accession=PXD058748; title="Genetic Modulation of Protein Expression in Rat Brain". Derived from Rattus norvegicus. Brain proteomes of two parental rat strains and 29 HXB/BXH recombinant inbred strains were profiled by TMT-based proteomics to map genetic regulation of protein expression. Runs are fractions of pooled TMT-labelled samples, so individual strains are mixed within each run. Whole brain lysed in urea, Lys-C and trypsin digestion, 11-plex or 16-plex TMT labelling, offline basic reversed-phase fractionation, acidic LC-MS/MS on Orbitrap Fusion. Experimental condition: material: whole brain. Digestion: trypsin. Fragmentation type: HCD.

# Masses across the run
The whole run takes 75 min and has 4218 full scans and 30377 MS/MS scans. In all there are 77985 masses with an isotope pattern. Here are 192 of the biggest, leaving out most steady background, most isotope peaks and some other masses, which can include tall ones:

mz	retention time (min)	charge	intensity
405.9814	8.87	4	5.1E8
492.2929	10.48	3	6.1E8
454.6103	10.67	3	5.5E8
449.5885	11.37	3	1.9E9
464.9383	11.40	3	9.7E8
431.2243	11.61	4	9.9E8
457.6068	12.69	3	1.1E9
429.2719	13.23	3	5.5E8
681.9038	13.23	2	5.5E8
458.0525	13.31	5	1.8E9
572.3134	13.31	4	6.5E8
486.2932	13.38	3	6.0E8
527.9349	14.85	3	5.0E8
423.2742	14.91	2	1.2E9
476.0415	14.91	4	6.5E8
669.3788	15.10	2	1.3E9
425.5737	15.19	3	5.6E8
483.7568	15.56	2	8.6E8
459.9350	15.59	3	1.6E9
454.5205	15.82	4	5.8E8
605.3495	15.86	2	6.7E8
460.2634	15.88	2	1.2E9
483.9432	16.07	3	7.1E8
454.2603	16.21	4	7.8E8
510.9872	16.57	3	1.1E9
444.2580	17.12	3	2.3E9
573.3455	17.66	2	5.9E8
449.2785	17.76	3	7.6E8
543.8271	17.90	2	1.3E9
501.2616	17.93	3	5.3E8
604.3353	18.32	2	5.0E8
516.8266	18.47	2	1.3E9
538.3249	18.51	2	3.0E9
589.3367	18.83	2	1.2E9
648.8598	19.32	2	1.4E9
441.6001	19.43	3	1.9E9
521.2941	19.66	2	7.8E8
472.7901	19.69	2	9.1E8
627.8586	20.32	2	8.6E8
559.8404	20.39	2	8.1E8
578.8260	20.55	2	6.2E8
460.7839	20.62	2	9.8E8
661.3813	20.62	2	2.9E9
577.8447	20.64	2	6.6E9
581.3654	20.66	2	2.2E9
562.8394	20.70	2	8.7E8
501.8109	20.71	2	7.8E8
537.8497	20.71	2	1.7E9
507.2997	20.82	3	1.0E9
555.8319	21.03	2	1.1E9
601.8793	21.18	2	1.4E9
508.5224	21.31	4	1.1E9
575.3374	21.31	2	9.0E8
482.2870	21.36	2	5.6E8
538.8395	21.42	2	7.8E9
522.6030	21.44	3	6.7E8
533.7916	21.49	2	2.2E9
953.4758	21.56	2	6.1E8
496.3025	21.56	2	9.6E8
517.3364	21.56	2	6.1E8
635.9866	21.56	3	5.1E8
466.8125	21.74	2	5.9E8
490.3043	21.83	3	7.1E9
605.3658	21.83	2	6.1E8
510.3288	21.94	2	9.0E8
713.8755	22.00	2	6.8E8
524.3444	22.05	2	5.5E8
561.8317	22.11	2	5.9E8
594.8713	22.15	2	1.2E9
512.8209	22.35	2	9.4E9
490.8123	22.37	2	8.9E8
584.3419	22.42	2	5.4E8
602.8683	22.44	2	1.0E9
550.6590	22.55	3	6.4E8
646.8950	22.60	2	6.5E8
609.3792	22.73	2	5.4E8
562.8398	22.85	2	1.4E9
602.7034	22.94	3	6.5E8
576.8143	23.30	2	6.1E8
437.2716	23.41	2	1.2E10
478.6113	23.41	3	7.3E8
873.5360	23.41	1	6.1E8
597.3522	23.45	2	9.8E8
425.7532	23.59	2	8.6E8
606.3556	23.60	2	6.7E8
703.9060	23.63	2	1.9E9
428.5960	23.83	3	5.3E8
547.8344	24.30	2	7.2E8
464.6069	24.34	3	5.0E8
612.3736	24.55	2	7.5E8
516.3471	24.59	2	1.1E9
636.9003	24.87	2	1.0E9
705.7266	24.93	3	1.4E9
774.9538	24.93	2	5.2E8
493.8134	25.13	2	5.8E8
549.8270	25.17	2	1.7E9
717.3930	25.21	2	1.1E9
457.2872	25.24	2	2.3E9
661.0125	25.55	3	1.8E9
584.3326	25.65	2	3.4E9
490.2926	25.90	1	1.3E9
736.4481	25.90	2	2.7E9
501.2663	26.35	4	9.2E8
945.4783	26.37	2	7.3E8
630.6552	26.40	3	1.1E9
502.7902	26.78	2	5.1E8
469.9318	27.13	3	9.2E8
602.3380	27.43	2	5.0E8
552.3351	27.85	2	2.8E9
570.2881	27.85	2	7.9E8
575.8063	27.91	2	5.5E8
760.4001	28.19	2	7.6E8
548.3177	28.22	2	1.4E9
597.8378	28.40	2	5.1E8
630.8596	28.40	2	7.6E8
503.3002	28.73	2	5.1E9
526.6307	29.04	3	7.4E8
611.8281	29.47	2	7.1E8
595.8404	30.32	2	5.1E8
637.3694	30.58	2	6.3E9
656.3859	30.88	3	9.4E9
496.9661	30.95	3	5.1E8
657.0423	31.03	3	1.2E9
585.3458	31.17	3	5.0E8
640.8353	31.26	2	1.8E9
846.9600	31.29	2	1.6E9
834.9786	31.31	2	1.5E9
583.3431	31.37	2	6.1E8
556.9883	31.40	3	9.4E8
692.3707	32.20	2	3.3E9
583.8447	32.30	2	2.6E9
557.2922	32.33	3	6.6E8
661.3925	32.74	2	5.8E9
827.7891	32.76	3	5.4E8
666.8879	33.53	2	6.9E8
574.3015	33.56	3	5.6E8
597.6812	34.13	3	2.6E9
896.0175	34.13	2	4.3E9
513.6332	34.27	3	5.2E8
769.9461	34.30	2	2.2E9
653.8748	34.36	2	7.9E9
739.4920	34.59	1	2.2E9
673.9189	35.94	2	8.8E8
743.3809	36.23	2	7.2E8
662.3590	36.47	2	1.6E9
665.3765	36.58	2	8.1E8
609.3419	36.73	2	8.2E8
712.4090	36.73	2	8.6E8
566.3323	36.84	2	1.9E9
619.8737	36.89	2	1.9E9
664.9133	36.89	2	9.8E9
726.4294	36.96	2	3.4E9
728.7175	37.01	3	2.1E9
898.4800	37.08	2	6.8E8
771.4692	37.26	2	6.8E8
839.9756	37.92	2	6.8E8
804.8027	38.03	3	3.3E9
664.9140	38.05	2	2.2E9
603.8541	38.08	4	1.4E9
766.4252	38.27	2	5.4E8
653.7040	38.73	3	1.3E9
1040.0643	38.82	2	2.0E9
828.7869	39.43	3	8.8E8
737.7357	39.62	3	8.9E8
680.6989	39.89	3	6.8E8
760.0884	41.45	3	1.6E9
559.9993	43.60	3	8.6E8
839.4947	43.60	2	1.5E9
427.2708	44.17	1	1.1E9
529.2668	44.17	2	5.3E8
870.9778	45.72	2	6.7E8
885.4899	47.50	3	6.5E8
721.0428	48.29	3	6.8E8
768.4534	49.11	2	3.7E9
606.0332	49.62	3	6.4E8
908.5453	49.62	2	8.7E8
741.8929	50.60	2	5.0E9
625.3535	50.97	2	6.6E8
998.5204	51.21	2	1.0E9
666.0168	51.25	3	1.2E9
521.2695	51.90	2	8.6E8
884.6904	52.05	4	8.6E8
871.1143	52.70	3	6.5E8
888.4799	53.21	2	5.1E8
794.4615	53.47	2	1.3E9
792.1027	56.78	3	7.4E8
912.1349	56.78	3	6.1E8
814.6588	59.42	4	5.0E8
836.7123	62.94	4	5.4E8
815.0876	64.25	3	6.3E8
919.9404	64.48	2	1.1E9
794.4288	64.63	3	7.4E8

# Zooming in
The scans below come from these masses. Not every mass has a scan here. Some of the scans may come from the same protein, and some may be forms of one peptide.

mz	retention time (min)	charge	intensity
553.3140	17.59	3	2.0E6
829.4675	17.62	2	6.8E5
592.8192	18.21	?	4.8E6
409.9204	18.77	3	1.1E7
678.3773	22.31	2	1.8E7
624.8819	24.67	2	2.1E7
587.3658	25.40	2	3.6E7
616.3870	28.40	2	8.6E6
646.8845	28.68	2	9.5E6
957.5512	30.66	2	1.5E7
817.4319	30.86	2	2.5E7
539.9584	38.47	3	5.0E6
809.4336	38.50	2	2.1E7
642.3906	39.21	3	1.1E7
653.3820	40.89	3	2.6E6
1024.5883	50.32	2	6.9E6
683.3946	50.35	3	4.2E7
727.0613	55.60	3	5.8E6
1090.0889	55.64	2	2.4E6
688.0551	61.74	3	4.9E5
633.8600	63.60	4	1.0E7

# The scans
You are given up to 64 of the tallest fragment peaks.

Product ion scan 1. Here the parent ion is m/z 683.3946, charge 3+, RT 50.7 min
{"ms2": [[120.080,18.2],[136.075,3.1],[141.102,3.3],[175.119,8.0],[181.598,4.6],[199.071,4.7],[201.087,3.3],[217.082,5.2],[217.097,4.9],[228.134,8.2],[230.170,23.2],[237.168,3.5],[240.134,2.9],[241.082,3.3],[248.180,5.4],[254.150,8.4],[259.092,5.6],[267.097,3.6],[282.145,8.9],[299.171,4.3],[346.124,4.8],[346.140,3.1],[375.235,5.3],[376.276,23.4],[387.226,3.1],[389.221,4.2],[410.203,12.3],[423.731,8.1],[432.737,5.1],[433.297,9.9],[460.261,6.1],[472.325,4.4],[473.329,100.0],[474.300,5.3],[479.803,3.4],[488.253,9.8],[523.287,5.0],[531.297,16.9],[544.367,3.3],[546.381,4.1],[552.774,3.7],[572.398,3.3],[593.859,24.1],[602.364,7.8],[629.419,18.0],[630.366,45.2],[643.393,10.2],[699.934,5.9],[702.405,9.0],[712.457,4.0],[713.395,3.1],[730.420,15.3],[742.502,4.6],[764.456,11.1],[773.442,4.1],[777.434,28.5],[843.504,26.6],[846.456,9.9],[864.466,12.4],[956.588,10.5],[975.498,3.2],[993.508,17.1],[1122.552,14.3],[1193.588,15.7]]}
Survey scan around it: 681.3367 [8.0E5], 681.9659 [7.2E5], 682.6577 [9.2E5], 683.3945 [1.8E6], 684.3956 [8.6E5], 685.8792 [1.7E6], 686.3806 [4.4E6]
Top candidate: [TMT6plex]-TEAVFSEEALIGVPK[TMT6plex], 0.99
Source protein: Enoyl-[acyl-carrier-protein] reductase, mitochondrial (Mecr, Q9Z311)
Peak assignments: 376.28 [y(1)], 473.33 [y(2)], 237.17 [y(2)(2+)], 572.40 [y(3)], 629.42 [y(4)], 742.50 [y(5)], 460.26 [b(2)], 531.30 [b(3)], 630.37 [b(4)], 777.43 [b(5)], 864.47 [b(6)], 993.51 [b(7)], 1122.55 [b(8)], 1193.59 [b(9)], 846.46 [b(6)-H2O], 975.50 [b(7)-H2O], 199.07 [internal SE-H2O], 201.09 [internal EA], 217.08 [internal SE], 241.08 [internal EE-H2O], 254.15 [internal GVP], 259.09 [internal EE], 346.12 [internal SEE], 120.08 [imm(F)], 230.17 [cleaved tag]

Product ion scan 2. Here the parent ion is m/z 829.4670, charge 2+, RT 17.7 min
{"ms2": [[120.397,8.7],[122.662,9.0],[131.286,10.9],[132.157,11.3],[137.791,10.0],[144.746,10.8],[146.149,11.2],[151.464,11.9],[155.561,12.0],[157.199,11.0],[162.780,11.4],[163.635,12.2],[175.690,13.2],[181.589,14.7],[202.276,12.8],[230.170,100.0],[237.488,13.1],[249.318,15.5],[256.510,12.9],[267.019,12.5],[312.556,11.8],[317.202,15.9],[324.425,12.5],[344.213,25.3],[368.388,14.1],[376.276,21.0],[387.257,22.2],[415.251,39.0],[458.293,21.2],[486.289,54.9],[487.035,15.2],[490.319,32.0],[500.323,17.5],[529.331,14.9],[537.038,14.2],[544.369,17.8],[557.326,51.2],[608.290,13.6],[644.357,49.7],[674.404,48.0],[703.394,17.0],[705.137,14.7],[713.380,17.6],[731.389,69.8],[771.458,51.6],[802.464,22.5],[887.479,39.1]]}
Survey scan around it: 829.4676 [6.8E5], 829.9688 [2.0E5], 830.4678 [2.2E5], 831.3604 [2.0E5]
Top candidate: [TMT6plex]-GGAAASSVGPPSGGK[TMT6plex], 0.99
Source protein: Atrophin-1 (Atn1, P54258)
Peak assignments: 376.28 [y(1)], 490.32 [y(3)], 674.40 [y(5)], 771.46 [y(6)], 344.21 [b(2)], 415.25 [b(3)], 486.29 [b(4)], 557.33 [b(5)], 644.36 [b(6)], 731.39 [b(7)], 887.48 [b(9)], 713.38 [b(7)-H2O], 387.26 [a(3)], 458.29 [a(4)], 529.33 [a(5)], 703.39 [a(7)], 230.17 [cleaved tag]

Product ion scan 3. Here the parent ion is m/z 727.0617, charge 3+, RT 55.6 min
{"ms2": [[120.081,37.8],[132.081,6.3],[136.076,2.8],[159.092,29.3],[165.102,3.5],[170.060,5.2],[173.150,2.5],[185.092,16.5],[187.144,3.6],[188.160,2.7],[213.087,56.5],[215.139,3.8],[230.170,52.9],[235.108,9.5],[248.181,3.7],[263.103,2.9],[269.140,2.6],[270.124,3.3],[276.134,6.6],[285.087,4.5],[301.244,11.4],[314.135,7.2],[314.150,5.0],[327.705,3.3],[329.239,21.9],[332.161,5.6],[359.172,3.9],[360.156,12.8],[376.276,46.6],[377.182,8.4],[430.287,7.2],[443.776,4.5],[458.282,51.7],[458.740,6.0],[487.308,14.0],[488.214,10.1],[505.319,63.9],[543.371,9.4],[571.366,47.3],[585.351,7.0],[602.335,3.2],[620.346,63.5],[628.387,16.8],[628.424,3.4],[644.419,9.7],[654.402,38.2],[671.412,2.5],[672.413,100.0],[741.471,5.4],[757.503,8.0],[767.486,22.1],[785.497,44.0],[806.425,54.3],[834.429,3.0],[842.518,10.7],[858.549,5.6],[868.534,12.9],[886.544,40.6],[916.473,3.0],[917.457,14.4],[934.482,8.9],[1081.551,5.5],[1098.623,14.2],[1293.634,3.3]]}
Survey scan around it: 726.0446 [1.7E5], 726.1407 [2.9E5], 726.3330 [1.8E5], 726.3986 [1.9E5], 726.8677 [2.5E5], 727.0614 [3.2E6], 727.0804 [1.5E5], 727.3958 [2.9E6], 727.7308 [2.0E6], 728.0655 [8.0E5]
Top candidate: [TMT6plex]-VELTITPDFQWDEK[TMT6plex], 0.99
Source protein: U5 small nuclear ribonucleoprotein 200 kDa helicase (Snrnp200, F1LNJ2)
Peak assignments: 376.28 [y(1)], 505.32 [y(2)], 620.35 [y(3)], 806.43 [y(4)], 934.48 [y(5)], 1081.55 [y(6)], 1293.63 [y(8)], 329.24 [b(1)], 458.28 [b(2)], 571.37 [b(3)], 672.41 [b(4)], 785.50 [b(5)], 886.54 [b(6)], 1098.62 [b(8)], 487.31 [y(2)-H2O], 602.34 [y(3)-H2O], 916.47 [y(5)-H2O], 917.46 [y(5)-NH3], 458.74 [y(5)-H2O(2+)], 654.40 [b(4)-H2O], 767.49 [b(5)-H2O], 868.53 [b(6)-H2O], 301.24 [a(1)], 430.29 [a(2)], 543.37 [a(3)], 644.42 [a(4)], 757.50 [a(5)], 858.55 [a(6)], 185.09 [internal PD-CO], 187.14 [internal LT-CO], 213.09 [internal PD], 215.14 [internal LT], 235.11 [internal DF-CO], 263.10 [internal DF], 276.13 [internal FQ], 314.14 [internal TPD], 360.16 [internal PDF], 488.21 [internal PDFQ], 120.08 [imm(F)], 159.09 [imm(W)], 230.17 [cleaved tag]

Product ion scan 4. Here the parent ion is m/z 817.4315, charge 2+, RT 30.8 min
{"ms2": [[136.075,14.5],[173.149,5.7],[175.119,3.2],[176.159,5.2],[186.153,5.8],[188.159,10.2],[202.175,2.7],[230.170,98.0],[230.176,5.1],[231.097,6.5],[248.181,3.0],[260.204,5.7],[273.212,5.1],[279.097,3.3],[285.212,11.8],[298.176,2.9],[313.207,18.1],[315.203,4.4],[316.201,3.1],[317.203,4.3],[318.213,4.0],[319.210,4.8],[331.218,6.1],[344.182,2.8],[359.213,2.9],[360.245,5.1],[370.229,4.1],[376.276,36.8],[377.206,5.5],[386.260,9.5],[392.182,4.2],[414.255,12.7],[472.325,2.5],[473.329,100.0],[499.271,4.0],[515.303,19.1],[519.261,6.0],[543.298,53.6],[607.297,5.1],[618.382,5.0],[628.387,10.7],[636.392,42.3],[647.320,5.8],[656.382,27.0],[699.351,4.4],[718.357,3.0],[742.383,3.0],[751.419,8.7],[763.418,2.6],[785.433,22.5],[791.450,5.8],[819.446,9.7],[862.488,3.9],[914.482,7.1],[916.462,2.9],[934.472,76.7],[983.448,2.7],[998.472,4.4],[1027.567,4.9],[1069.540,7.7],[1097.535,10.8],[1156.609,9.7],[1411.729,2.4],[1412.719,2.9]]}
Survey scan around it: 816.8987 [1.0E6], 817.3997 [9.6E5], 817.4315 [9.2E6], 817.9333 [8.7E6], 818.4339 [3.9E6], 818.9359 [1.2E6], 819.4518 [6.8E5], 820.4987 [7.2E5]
Top candidate: [TMT6plex]-M[Oxidation]TELYDYPK[TMT6plex], 0.99
Source protein: Prolyl endopeptidase (Prep, O70196)
Peak assignments: 376.28 [y(1)], 473.33 [y(2)], 636.39 [y(3)], 751.42 [y(4)], 914.48 [y(5)], 1027.57 [y(6)], 1156.61 [y(7)], 377.21 [b(1)], 607.30 [b(3)], 998.47 [b(6)], 618.38 [y(3)-H2O], 414.26 [b(2)-CH4SO], 543.30 [b(3)-CH4SO], 656.38 [b(4)-CH4SO], 819.45 [b(5)-CH4SO], 934.47 [b(6)-CH4SO], 1097.54 [b(7)-CH4SO], 785.43 [parent-CH4SO(2+)], 344.18 [internal TEL], 392.18 [internal LYD], 136.08 [imm(Y)], 230.17 [cleaved tag]

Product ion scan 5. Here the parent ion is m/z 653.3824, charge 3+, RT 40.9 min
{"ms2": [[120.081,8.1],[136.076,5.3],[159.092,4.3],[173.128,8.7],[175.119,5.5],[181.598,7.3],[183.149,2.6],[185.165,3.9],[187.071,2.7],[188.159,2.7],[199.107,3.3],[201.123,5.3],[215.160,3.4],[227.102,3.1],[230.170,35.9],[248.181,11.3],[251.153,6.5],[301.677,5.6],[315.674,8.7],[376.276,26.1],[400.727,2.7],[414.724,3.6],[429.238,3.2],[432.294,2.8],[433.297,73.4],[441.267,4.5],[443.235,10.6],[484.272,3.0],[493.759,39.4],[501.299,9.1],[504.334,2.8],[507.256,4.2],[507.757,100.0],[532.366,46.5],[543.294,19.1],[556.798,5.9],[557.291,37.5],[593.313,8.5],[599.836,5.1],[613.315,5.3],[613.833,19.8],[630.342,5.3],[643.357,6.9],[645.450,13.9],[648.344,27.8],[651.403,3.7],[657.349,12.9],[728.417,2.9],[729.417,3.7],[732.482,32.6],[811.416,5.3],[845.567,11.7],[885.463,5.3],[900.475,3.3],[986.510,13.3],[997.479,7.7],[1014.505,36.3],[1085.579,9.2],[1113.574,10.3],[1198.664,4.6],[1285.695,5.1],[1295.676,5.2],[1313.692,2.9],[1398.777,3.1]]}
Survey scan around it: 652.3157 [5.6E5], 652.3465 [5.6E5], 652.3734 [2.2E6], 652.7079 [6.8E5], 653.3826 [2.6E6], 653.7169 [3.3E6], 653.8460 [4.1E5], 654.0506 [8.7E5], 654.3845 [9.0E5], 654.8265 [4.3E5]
Top candidate: [TMT6plex]-RDEPTGEVLSLVGK[TMT6plex], 0.99
Source protein: U5 small nuclear ribonucleoprotein 200 kDa helicase (Snrnp200, F1LNJ2)
Peak assignments: 376.28 [y(1)], 433.30 [y(2)], 532.37 [y(3)], 645.45 [y(4)], 732.48 [y(5)], 845.57 [y(6)], 501.30 [b(2)], 251.15 [b(2)(2+)], 630.34 [b(3)], 315.67 [b(3)(2+)], 414.72 [b(5)(2+)], 885.46 [b(6)], 443.24 [b(6)(2+)], 1014.51 [b(7)], 507.76 [b(7)(2+)], 1113.57 [b(8)], 557.29 [b(8)(2+)], 613.83 [b(9)(2+)], 1313.69 [b(10)], 657.35 [b(10)(2+)], 484.27 [b(2)-NH3], 613.32 [b(3)-NH3], 811.42 [b(5)-NH3], 997.48 [b(7)-NH3], 1295.68 [b(10)-H2O], 648.34 [b(10)-H2O(2+)], 986.51 [a(7)], 1085.58 [a(8)], 1285.70 [a(10)], 173.13 [internal LS-CO], 187.07 [internal GE], 199.11 [internal PT], 201.12 [internal LS], 227.10 [internal EP], 230.17 [cleaved tag]

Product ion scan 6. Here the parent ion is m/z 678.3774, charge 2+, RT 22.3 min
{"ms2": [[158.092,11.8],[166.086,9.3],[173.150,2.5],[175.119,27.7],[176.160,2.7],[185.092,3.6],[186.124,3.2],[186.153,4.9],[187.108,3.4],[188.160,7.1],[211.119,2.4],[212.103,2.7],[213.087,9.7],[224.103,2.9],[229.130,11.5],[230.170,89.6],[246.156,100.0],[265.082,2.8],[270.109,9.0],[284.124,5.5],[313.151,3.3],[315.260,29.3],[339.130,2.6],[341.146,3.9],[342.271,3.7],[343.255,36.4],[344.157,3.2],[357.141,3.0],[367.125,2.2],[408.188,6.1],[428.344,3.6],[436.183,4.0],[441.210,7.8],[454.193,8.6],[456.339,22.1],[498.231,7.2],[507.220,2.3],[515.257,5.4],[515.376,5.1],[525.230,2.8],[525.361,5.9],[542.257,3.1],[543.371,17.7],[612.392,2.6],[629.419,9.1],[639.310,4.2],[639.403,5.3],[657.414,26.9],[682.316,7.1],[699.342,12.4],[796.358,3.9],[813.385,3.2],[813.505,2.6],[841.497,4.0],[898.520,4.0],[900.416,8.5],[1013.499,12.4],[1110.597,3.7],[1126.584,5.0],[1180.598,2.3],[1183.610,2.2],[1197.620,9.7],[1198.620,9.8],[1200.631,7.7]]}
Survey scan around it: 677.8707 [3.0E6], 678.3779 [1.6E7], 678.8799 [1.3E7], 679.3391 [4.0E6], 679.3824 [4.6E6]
Top candidate: [TMT6plex]-ILSNPSGPDAR, 0.99
Source protein: Phosphoethanolamine/phosphocholine phosphatase 1 (Phospho1, G3V6P4)
Peak assignments: 175.12 [y(1)], 246.16 [y(2)], 515.26 [y(5)], 699.34 [y(7)], 813.39 [y(8)], 900.42 [y(9)], 1013.50 [y(10)], 343.26 [b(1)], 456.34 [b(2)], 543.37 [b(3)], 657.41 [b(4)], 841.50 [b(6)], 898.52 [b(7)], 1110.60 [b(9)], 158.09 [y(1)-NH3], 229.13 [y(2)-NH3], 344.16 [y(3)-NH3], 441.21 [y(4)-NH3], 498.23 [y(5)-NH3], 682.32 [y(7)-NH3], 796.36 [y(8)-NH3], 525.36 [b(3)-H2O], 639.40 [b(4)-H2O], 315.26 [a(1)], 428.34 [a(2)], 515.38 [a(3)], 629.42 [a(4)], 813.51 [a(6)], 185.09 [internal PS], 212.10 [internal NP], 213.09 [internal PD], 270.11 [internal GPD], 284.12 [internal PDA], 341.15 [internal GPDA], 357.14 [internal SGPD], 454.19 [internal PSGPD], 525.23 [internal PSGPDA], 230.17 [cleaved tag]

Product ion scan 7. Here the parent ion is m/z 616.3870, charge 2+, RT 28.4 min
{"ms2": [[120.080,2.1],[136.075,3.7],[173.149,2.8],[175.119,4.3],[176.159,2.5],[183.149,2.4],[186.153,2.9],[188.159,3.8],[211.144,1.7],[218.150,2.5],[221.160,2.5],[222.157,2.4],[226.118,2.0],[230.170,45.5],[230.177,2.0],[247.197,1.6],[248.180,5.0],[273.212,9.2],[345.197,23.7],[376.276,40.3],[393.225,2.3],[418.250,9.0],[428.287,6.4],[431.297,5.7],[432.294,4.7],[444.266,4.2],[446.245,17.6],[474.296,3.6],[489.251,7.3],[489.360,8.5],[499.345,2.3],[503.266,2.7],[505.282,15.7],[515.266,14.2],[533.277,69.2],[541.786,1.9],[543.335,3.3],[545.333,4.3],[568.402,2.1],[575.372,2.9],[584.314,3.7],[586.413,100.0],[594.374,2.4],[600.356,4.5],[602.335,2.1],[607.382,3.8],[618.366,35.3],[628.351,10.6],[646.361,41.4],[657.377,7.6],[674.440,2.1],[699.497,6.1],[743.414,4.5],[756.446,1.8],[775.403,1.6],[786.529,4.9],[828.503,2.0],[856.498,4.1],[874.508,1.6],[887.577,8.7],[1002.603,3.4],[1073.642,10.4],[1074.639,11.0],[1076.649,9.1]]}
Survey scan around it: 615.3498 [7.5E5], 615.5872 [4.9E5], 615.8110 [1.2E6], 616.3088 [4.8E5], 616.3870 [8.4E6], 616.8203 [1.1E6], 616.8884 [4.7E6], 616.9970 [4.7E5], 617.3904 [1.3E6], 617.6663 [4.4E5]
Top candidate: [TMT6plex]-DTSIPLK[TMT6plex], 0.99
Source protein: Sortilin-related VPS10 domain containing receptor 2 (Sorcs2, D3ZW09)
Peak assignments: 376.28 [y(1)], 489.36 [y(2)], 586.41 [y(3)], 699.50 [y(4)], 786.53 [y(5)], 887.58 [y(6)], 345.20 [b(1)], 446.25 [b(2)], 533.28 [b(3)], 646.36 [b(4)], 743.41 [b(5)], 856.50 [b(6)], 568.40 [y(3)-H2O], 515.27 [b(3)-H2O], 628.35 [b(4)-H2O], 418.25 [a(2)], 505.28 [a(3)], 618.37 [a(4)], 828.50 [a(6)], 607.38 [parent-H2O(2+)], 183.15 [internal IP-CO], 211.14 [internal IP], 230.17 [cleaved tag]

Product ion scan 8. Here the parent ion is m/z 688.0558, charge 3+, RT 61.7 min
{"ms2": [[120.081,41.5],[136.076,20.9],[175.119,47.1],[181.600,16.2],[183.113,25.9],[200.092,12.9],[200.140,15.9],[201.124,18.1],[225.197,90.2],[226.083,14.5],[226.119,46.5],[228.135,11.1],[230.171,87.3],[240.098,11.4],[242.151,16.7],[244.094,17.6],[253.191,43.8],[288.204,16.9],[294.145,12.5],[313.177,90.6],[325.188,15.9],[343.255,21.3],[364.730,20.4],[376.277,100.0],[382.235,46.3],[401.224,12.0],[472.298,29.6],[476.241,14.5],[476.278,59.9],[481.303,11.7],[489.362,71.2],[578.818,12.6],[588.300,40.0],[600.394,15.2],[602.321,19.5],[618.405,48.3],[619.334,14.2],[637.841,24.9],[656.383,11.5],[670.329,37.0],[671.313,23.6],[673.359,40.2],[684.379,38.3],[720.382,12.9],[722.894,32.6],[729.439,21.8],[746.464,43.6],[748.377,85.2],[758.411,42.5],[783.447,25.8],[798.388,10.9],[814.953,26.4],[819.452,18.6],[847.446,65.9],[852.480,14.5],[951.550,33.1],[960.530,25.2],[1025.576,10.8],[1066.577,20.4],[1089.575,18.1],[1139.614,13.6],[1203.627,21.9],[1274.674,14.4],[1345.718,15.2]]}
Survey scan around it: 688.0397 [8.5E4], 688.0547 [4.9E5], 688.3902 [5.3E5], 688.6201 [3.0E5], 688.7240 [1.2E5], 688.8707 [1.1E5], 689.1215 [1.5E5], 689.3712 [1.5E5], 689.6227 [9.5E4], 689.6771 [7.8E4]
Top candidate: [TMT6plex]-LEM[Oxidation]EVLENLQELK[TMT6plex], 0.99
Source protein: Splicing factor YJU2 (Yju2, A2VD11)
Peak assignments: 376.28 [y(1)], 489.36 [y(2)], 618.41 [y(3)], 746.46 [y(4)], 343.26 [b(1)], 472.30 [b(2)], 619.33 [b(3)], 748.38 [b(4)], 847.45 [b(5)], 960.53 [b(6)], 1089.58 [b(7)], 1203.63 [b(8)], 600.39 [y(3)-H2O], 729.44 [y(4)-NH3], 364.73 [y(4)-H2O(2+)], 684.38 [b(4)-CH4SO], 783.45 [b(5)-CH4SO], 1025.58 [b(7)-CH4SO], 1139.61 [b(8)-CH4SO], 720.38 [a(4)], 819.45 [a(5)], 230.17 [cleaved tag]

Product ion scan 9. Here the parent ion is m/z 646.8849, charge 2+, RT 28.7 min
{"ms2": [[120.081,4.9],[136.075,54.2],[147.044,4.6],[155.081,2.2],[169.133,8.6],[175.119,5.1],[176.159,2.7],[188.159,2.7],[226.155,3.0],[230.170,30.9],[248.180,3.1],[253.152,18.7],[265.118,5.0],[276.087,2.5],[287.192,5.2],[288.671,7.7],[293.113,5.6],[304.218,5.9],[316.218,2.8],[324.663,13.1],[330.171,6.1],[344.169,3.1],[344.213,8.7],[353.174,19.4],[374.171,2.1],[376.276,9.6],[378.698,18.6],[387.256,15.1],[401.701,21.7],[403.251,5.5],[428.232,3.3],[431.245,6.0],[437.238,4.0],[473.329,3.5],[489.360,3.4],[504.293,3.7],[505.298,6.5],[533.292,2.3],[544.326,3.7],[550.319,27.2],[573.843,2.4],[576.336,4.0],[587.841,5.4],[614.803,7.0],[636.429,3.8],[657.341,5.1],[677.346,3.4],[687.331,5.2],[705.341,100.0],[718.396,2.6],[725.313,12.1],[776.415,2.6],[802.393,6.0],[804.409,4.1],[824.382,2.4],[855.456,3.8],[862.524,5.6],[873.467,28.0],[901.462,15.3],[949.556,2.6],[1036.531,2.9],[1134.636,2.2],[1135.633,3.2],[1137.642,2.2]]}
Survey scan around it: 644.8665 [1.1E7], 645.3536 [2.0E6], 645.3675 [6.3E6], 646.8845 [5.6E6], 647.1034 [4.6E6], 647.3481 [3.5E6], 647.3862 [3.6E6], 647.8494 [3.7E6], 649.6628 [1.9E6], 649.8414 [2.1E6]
Top candidate: [TMT6plex]-NSPEFLK[TMT6plex], 0.90
Source protein: Sedoheptulokinase (Shpk, A6HGI8)
Peak assignments: 376.28 [y(1)], 489.36 [y(2)], 636.43 [y(3)], 862.52 [y(5)], 949.56 [y(6)], 344.21 [b(1)], 431.25 [b(2)], 657.34 [b(4)], 804.41 [b(5)], 316.22 [a(1)], 403.25 [a(2)], 776.42 [a(5)], 120.08 [imm(F)], 230.17 [cleaved tag]

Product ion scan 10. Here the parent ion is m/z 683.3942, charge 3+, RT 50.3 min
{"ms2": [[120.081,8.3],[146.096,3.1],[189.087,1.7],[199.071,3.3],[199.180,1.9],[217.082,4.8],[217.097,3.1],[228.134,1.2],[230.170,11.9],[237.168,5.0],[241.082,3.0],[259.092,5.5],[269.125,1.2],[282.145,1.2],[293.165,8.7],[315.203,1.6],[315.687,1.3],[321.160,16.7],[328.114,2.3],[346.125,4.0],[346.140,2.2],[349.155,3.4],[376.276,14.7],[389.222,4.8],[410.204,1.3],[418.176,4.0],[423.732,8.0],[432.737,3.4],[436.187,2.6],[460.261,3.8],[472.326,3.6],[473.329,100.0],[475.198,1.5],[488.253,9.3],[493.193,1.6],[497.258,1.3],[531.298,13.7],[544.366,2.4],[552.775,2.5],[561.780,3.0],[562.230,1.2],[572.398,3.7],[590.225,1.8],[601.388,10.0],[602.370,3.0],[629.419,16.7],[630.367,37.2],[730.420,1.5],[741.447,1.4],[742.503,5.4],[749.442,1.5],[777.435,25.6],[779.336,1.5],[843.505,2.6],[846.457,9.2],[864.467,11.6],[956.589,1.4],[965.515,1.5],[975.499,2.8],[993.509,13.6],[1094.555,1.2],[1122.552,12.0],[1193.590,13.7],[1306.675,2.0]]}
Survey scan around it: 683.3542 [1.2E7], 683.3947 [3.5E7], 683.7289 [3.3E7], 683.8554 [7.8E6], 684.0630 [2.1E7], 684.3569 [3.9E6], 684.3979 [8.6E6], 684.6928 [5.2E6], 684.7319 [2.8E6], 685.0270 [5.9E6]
Same precursor as scan 1 and at about the same time. The peaks in common include that scan's b(8), b(9), y(1), y(2), y(2)(2+), y(3), y(4) and y(5).
Top candidate: [TMT6plex]-TEAVFSEEALIGVPK[TMT6plex], 0.99
Source protein: Enoyl-[acyl-carrier-protein] reductase, mitochondrial (Mecr, Q9Z311)
Peak assignments: 376.28 [y(1)], 473.33 [y(2)], 237.17 [y(2)(2+)], 572.40 [y(3)], 629.42 [y(4)], 742.50 [y(5)], 460.26 [b(2)], 531.30 [b(3)], 630.37 [b(4)], 777.44 [b(5)], 864.47 [b(6)], 993.51 [b(7)], 1122.55 [b(8)], 1193.59 [b(9)], 1306.68 [b(10)], 846.46 [b(6)-H2O], 975.50 [b(7)-H2O], 602.37 [a(4)], 749.44 [a(5)], 965.52 [a(7)], 1094.56 [a(8)], 189.09 [internal SE-CO], 199.07 [internal SE-H2O], 217.08 [internal SE], 241.08 [internal EE-H2O], 259.09 [internal EE], 328.11 [internal SEE-H2O], 346.13 [internal SEE], 493.19 [internal FSEE], 120.08 [imm(F)], 230.17 [cleaved tag]

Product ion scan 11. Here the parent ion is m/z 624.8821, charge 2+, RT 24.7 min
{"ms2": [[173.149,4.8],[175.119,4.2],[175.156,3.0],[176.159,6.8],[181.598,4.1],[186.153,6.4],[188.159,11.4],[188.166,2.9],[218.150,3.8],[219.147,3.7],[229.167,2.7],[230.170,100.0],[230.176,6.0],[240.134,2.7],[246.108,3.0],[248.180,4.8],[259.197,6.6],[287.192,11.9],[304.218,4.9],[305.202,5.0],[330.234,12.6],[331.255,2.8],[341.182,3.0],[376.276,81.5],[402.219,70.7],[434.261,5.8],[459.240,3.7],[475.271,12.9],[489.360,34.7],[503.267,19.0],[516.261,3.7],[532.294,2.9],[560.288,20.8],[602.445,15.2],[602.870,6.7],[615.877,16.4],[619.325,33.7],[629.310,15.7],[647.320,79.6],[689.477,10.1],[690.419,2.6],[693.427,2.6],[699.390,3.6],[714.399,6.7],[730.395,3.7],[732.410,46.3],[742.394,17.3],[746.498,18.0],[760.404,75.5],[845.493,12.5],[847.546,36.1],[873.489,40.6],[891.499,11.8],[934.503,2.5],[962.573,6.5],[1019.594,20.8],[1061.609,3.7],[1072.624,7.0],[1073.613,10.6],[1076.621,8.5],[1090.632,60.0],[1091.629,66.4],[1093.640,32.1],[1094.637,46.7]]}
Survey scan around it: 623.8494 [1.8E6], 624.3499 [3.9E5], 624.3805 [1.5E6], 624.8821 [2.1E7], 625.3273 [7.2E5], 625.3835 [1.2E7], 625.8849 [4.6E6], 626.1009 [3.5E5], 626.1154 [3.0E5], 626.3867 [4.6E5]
Top candidate: [TMT6plex]-GDTGSLIK[TMT6plex], 0.99
Source protein: Methionine-R-sulfoxide reductase B2, mitochondrial (Msrb2, Q4FZX5)
Peak assignments: 376.28 [y(1)], 489.36 [y(2)], 602.45 [y(3)], 689.48 [y(4)], 746.50 [y(5)], 847.55 [y(6)], 962.57 [y(7)], 287.19 [b(1)], 402.22 [b(2)], 503.27 [b(3)], 560.29 [b(4)], 647.32 [b(5)], 760.40 [b(6)], 873.49 [b(7)], 629.31 [b(5)-H2O], 742.39 [b(6)-H2O], 259.20 [a(1)], 475.27 [a(3)], 532.29 [a(4)], 619.33 [a(5)], 732.41 [a(6)], 845.49 [a(7)], 615.88 [parent-H2O(2+)], 246.11 [internal TGS], 230.17 [cleaved tag]

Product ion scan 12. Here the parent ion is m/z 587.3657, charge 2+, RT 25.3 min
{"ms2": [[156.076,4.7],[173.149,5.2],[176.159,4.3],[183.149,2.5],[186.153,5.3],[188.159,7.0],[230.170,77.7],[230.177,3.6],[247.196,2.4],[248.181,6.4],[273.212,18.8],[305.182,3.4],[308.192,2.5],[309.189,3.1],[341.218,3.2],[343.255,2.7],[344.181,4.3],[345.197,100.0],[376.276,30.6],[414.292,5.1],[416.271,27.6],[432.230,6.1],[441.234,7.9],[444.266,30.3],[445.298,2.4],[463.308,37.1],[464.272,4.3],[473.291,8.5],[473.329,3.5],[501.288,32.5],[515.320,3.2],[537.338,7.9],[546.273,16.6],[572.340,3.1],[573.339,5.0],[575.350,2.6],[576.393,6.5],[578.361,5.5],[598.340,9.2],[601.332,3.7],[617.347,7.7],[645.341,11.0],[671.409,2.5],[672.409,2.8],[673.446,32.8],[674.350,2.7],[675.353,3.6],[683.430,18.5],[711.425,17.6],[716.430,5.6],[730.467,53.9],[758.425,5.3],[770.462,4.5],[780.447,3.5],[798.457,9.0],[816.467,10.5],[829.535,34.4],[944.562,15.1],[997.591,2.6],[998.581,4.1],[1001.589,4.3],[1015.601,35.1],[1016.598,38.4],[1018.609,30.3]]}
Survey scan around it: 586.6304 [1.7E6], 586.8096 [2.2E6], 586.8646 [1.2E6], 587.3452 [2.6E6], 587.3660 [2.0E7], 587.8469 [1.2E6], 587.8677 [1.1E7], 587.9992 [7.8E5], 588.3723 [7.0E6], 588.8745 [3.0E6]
Top candidate: [TMT6plex]-DVGPLSK[TMT6plex], 0.99
Source protein: receptor protein-tyrosine kinase (Epha4, D3ZZK3)
Peak assignments: 376.28 [y(1)], 463.31 [y(2)], 576.39 [y(3)], 673.45 [y(4)], 730.47 [y(5)], 829.54 [y(6)], 345.20 [b(1)], 444.27 [b(2)], 501.29 [b(3)], 598.34 [b(4)], 711.43 [b(5)], 798.46 [b(6)], 445.30 [y(2)-H2O], 780.45 [b(6)-H2O], 416.27 [a(2)], 473.29 [a(3)], 683.43 [a(5)], 770.46 [a(6)], 578.36 [parent-H2O(2+)], 230.17 [cleaved tag]

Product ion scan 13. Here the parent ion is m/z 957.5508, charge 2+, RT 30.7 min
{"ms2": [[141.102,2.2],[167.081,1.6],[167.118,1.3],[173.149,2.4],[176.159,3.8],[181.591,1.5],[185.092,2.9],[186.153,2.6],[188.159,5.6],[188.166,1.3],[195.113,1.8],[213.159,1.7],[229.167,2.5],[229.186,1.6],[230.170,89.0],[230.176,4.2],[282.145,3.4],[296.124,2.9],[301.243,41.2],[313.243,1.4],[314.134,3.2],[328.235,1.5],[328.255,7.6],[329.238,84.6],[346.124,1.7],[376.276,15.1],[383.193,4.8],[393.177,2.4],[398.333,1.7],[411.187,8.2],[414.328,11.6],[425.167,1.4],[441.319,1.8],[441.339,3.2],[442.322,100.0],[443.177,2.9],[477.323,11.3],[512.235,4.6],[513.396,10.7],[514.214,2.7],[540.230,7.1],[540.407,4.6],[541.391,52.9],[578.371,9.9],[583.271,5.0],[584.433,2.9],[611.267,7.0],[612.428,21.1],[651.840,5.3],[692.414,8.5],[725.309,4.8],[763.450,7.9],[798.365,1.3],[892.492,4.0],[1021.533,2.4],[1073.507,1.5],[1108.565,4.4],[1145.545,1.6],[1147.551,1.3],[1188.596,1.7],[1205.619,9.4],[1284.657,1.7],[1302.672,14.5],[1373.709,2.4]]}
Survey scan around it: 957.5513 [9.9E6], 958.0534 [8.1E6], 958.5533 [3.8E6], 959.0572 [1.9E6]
Top candidate: [TMT6plex]-VLVAPPSEEANTTK[TMT6plex], 0.99
Source protein: Excitatory amino acid transporter 2 (Slc1a2, P31596)
Peak assignments: 376.28 [y(1)], 477.32 [y(2)], 578.37 [y(3)], 692.41 [y(4)], 763.45 [y(5)], 892.49 [y(6)], 1021.53 [y(7)], 1108.57 [y(8)], 1205.62 [y(9)], 1302.67 [y(10)], 651.84 [y(10)(2+)], 1373.71 [y(11)], 329.24 [b(1)], 442.32 [b(2)], 541.39 [b(3)], 612.43 [b(4)], 1188.60 [y(9)-NH3], 1284.66 [y(10)-H2O], 301.24 [a(1)], 414.33 [a(2)], 513.40 [a(3)], 584.43 [a(4)], 167.08 [internal PS-H2O], 167.12 [internal PP-CO], 185.09 [internal PS], 195.11 [internal PP], 213.16 [internal LV], 282.15 [internal PPS], 296.12 [internal PSE-H2O], 314.13 [internal PSE], 346.12 [internal SEE], 411.19 [internal PPSE], 443.18 [internal PSEE], 514.21 [internal PSEEA], 540.23 [internal PPSEE], 611.27 [internal PPSEEA], 230.17 [cleaved tag]

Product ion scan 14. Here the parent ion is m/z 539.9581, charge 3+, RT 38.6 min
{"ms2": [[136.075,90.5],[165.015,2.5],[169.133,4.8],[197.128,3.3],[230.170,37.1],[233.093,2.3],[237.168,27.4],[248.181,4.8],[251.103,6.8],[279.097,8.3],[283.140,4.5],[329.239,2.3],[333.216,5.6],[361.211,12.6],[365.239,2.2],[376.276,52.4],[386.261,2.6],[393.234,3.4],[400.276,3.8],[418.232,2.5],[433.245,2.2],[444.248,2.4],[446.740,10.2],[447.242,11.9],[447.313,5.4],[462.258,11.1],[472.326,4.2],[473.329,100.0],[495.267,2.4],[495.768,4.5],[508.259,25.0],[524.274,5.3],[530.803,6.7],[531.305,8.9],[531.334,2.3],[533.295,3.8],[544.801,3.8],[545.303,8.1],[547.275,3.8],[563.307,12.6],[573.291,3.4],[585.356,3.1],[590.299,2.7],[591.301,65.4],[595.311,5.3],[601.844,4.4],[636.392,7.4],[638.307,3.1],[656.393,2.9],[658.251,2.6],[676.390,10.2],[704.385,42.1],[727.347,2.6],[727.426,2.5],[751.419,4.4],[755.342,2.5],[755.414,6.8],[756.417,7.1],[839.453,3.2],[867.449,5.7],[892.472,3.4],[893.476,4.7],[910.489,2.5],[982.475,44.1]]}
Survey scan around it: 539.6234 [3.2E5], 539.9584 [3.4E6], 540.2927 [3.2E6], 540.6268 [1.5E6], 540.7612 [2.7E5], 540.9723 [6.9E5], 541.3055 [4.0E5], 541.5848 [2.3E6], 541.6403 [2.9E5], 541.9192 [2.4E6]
Compared with scan 4, the neutral mass is about 16.00 Da lighter. The peaks in common include that scan's y(1), y(2), y(3) and y(4). Moved by the same mass: scan 4's b(1) to 361.21, b(3) to 591.30, b(6) to 982.48.
Top candidate: [TMT6plex]-MTELYDYPK[TMT6plex], 0.99
Source protein: Prolyl endopeptidase (Prep, O70196)
Peak assignments: 376.28 [y(1)], 473.33 [y(2)], 237.17 [y(2)(2+)], 636.39 [y(3)], 751.42 [y(4)], 361.21 [b(1)], 462.26 [b(2)], 591.30 [b(3)], 704.39 [b(4)], 867.45 [b(5)], 982.48 [b(6)], 444.25 [b(2)-H2O], 573.29 [b(3)-H2O], 333.22 [a(1)], 563.31 [a(3)], 676.39 [a(4)], 839.45 [a(5)], 251.10 [internal YD-CO], 279.10 [internal YD], 136.08 [imm(Y)], 230.17 [cleaved tag]

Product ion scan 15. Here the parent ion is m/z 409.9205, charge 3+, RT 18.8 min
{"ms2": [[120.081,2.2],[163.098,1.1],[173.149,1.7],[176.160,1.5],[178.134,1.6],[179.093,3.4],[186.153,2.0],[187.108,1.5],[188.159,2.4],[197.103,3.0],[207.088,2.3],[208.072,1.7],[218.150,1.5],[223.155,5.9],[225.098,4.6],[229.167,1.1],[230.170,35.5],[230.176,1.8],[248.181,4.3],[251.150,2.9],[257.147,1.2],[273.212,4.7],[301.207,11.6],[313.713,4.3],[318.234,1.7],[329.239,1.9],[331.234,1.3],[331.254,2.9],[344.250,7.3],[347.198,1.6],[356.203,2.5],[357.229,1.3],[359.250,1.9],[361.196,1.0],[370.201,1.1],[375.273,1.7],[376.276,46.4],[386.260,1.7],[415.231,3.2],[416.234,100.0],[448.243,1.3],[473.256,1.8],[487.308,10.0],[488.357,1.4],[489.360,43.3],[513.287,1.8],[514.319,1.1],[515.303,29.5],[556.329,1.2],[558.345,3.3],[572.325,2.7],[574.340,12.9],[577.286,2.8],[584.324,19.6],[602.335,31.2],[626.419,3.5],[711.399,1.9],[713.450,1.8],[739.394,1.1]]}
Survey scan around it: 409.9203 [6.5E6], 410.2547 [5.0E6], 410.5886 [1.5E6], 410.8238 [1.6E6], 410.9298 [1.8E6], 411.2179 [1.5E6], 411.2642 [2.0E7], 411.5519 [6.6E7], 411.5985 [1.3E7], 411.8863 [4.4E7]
Top candidate: [TMT6plex]-ADVSHLK[TMT6plex], 0.99
Source protein: Pleckstrin homology domain-containing family D member 1 (Plekhd1, B1WBU8)
Peak assignments: 376.28 [y(1)], 489.36 [y(2)], 626.42 [y(3)], 313.71 [y(3)(2+)], 713.45 [y(4)], 357.23 [y(4)(2+)], 301.21 [b(1)], 416.23 [b(2)], 515.30 [b(3)], 602.34 [b(4)], 739.39 [b(5)], 370.20 [b(5)(2+)], 359.25 [y(1)-NH3], 584.32 [b(4)-H2O], 361.20 [b(5)-H2O(2+)], 273.21 [a(1)], 487.31 [a(3)], 574.34 [a(4)], 711.40 [a(5)], 187.11 [internal VS], 197.10 [internal SH-CO], 207.09 [internal SH-H2O], 223.16 [internal HL-CO], 225.10 [internal SH], 251.15 [internal HL], 230.17 [cleaved tag]

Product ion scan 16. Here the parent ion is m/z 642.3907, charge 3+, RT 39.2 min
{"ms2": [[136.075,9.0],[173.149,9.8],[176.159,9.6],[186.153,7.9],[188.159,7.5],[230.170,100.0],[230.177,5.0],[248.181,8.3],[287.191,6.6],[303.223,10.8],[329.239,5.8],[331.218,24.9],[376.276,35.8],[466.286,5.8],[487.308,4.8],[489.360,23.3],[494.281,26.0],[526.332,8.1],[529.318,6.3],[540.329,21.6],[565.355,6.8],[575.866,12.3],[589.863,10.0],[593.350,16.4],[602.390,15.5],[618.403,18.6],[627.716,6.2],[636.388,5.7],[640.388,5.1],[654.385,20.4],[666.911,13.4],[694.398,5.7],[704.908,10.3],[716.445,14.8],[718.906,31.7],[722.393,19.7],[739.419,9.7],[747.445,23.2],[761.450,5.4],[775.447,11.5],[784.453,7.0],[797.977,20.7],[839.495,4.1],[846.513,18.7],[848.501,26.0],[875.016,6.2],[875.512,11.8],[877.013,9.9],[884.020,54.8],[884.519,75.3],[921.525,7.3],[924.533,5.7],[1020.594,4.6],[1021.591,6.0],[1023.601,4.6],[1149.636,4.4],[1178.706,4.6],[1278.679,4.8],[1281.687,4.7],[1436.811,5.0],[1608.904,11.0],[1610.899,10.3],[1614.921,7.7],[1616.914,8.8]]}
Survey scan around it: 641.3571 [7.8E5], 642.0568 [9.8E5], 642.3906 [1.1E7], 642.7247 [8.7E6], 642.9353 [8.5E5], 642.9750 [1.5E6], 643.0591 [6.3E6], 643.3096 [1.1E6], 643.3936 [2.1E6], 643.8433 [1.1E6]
Top candidate: [TMT6plex]-TYVEK[TMT6plex]VEELK[TMT6plex], 0.99
Source protein: Acyl-CoA-binding protein (Dbi, P11030)
Peak assignments: 376.28 [y(1)], 489.36 [y(2)], 618.40 [y(3)], 747.45 [y(4)], 846.51 [y(5)], 602.39 [y(6)(2+)], 666.91 [y(7)(2+)], 716.45 [y(8)(2+)], 797.98 [y(9)(2+)], 331.22 [b(1)], 494.28 [b(2)], 593.35 [b(3)], 722.39 [b(4)], 540.33 [b(5)(2+)], 589.86 [b(6)(2+)], 654.39 [b(7)(2+)], 1436.81 [b(8)], 718.91 [b(8)(2+)], 775.45 [b(9)(2+)], 303.22 [a(1)], 466.29 [a(2)], 565.36 [a(3)], 694.40 [a(4)], 636.39 [parent-H2O(3+)], 487.31 [internal EK[TMT6plex]], 136.08 [imm(Y)], 230.17 [cleaved tag]

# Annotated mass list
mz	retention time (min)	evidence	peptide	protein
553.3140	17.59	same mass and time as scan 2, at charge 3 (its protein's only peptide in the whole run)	[TMT6plex]-GGAAASSVGPPSGGK[TMT6plex]	Atn1 (rests on one peptide)
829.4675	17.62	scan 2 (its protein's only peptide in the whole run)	[TMT6plex]-GGAAASSVGPPSGGK[TMT6plex]	Atn1 (rests on one peptide)
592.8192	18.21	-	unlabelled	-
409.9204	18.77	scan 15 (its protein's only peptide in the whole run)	[TMT6plex]-ADVSHLK[TMT6plex]	Plekhd1 (rests on one peptide)
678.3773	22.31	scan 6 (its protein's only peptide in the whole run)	[TMT6plex]-ILSNPSGPDAR	Phospho1 (rests on one peptide)
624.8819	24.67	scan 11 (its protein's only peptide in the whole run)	[TMT6plex]-GDTGSLIK[TMT6plex]	Msrb2 (rests on one peptide)
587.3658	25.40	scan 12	[TMT6plex]-DVGPLSK[TMT6plex]	Epha4
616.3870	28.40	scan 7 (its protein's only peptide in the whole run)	[TMT6plex]-DTSIPLK[TMT6plex]	Sorcs2 (rests on one peptide)
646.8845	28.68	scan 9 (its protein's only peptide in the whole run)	[TMT6plex]-NSPEFLK[TMT6plex]	Shpk (rests on one peptide)
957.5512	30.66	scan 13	[TMT6plex]-VLVAPPSEEANTTK[TMT6plex]	Slc1a2
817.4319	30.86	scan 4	[TMT6plex]-M[Oxidation]TELYDYPK[TMT6plex]	Prep
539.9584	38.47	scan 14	[TMT6plex]-MTELYDYPK[TMT6plex]	Prep
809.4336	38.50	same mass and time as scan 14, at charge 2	[TMT6plex]-MTELYDYPK[TMT6plex]	Prep
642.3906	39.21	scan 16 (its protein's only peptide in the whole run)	[TMT6plex]-TYVEK[TMT6plex]VEELK[TMT6plex]	Dbi (rests on one peptide)
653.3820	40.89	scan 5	[TMT6plex]-RDEPTGEVLSLVGK[TMT6plex]	Snrnp200
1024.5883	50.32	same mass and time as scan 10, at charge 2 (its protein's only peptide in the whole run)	[TMT6plex]-TEAVFSEEALIGVPK[TMT6plex]	Mecr (rests on one peptide)
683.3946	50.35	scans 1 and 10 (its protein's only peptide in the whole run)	[TMT6plex]-TEAVFSEEALIGVPK[TMT6plex]	Mecr (rests on one peptide)
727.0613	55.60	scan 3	[TMT6plex]-VELTITPDFQWDEK[TMT6plex]	Snrnp200
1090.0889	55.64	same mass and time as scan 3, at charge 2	[TMT6plex]-VELTITPDFQWDEK[TMT6plex]	Snrnp200
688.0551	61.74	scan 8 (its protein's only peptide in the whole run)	[TMT6plex]-LEM[Oxidation]EVLENLQELK[TMT6plex]	Yju2 (rests on one peptide)
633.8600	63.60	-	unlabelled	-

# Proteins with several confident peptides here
- Scans 3 and 5: 2 peptides of U5 small nuclear ribonucleoprotein 200 kDa helicase (Snrnp200, F1LNJ2). These scans cover residues 33-46 and 1200-1213 of its 2139 residues.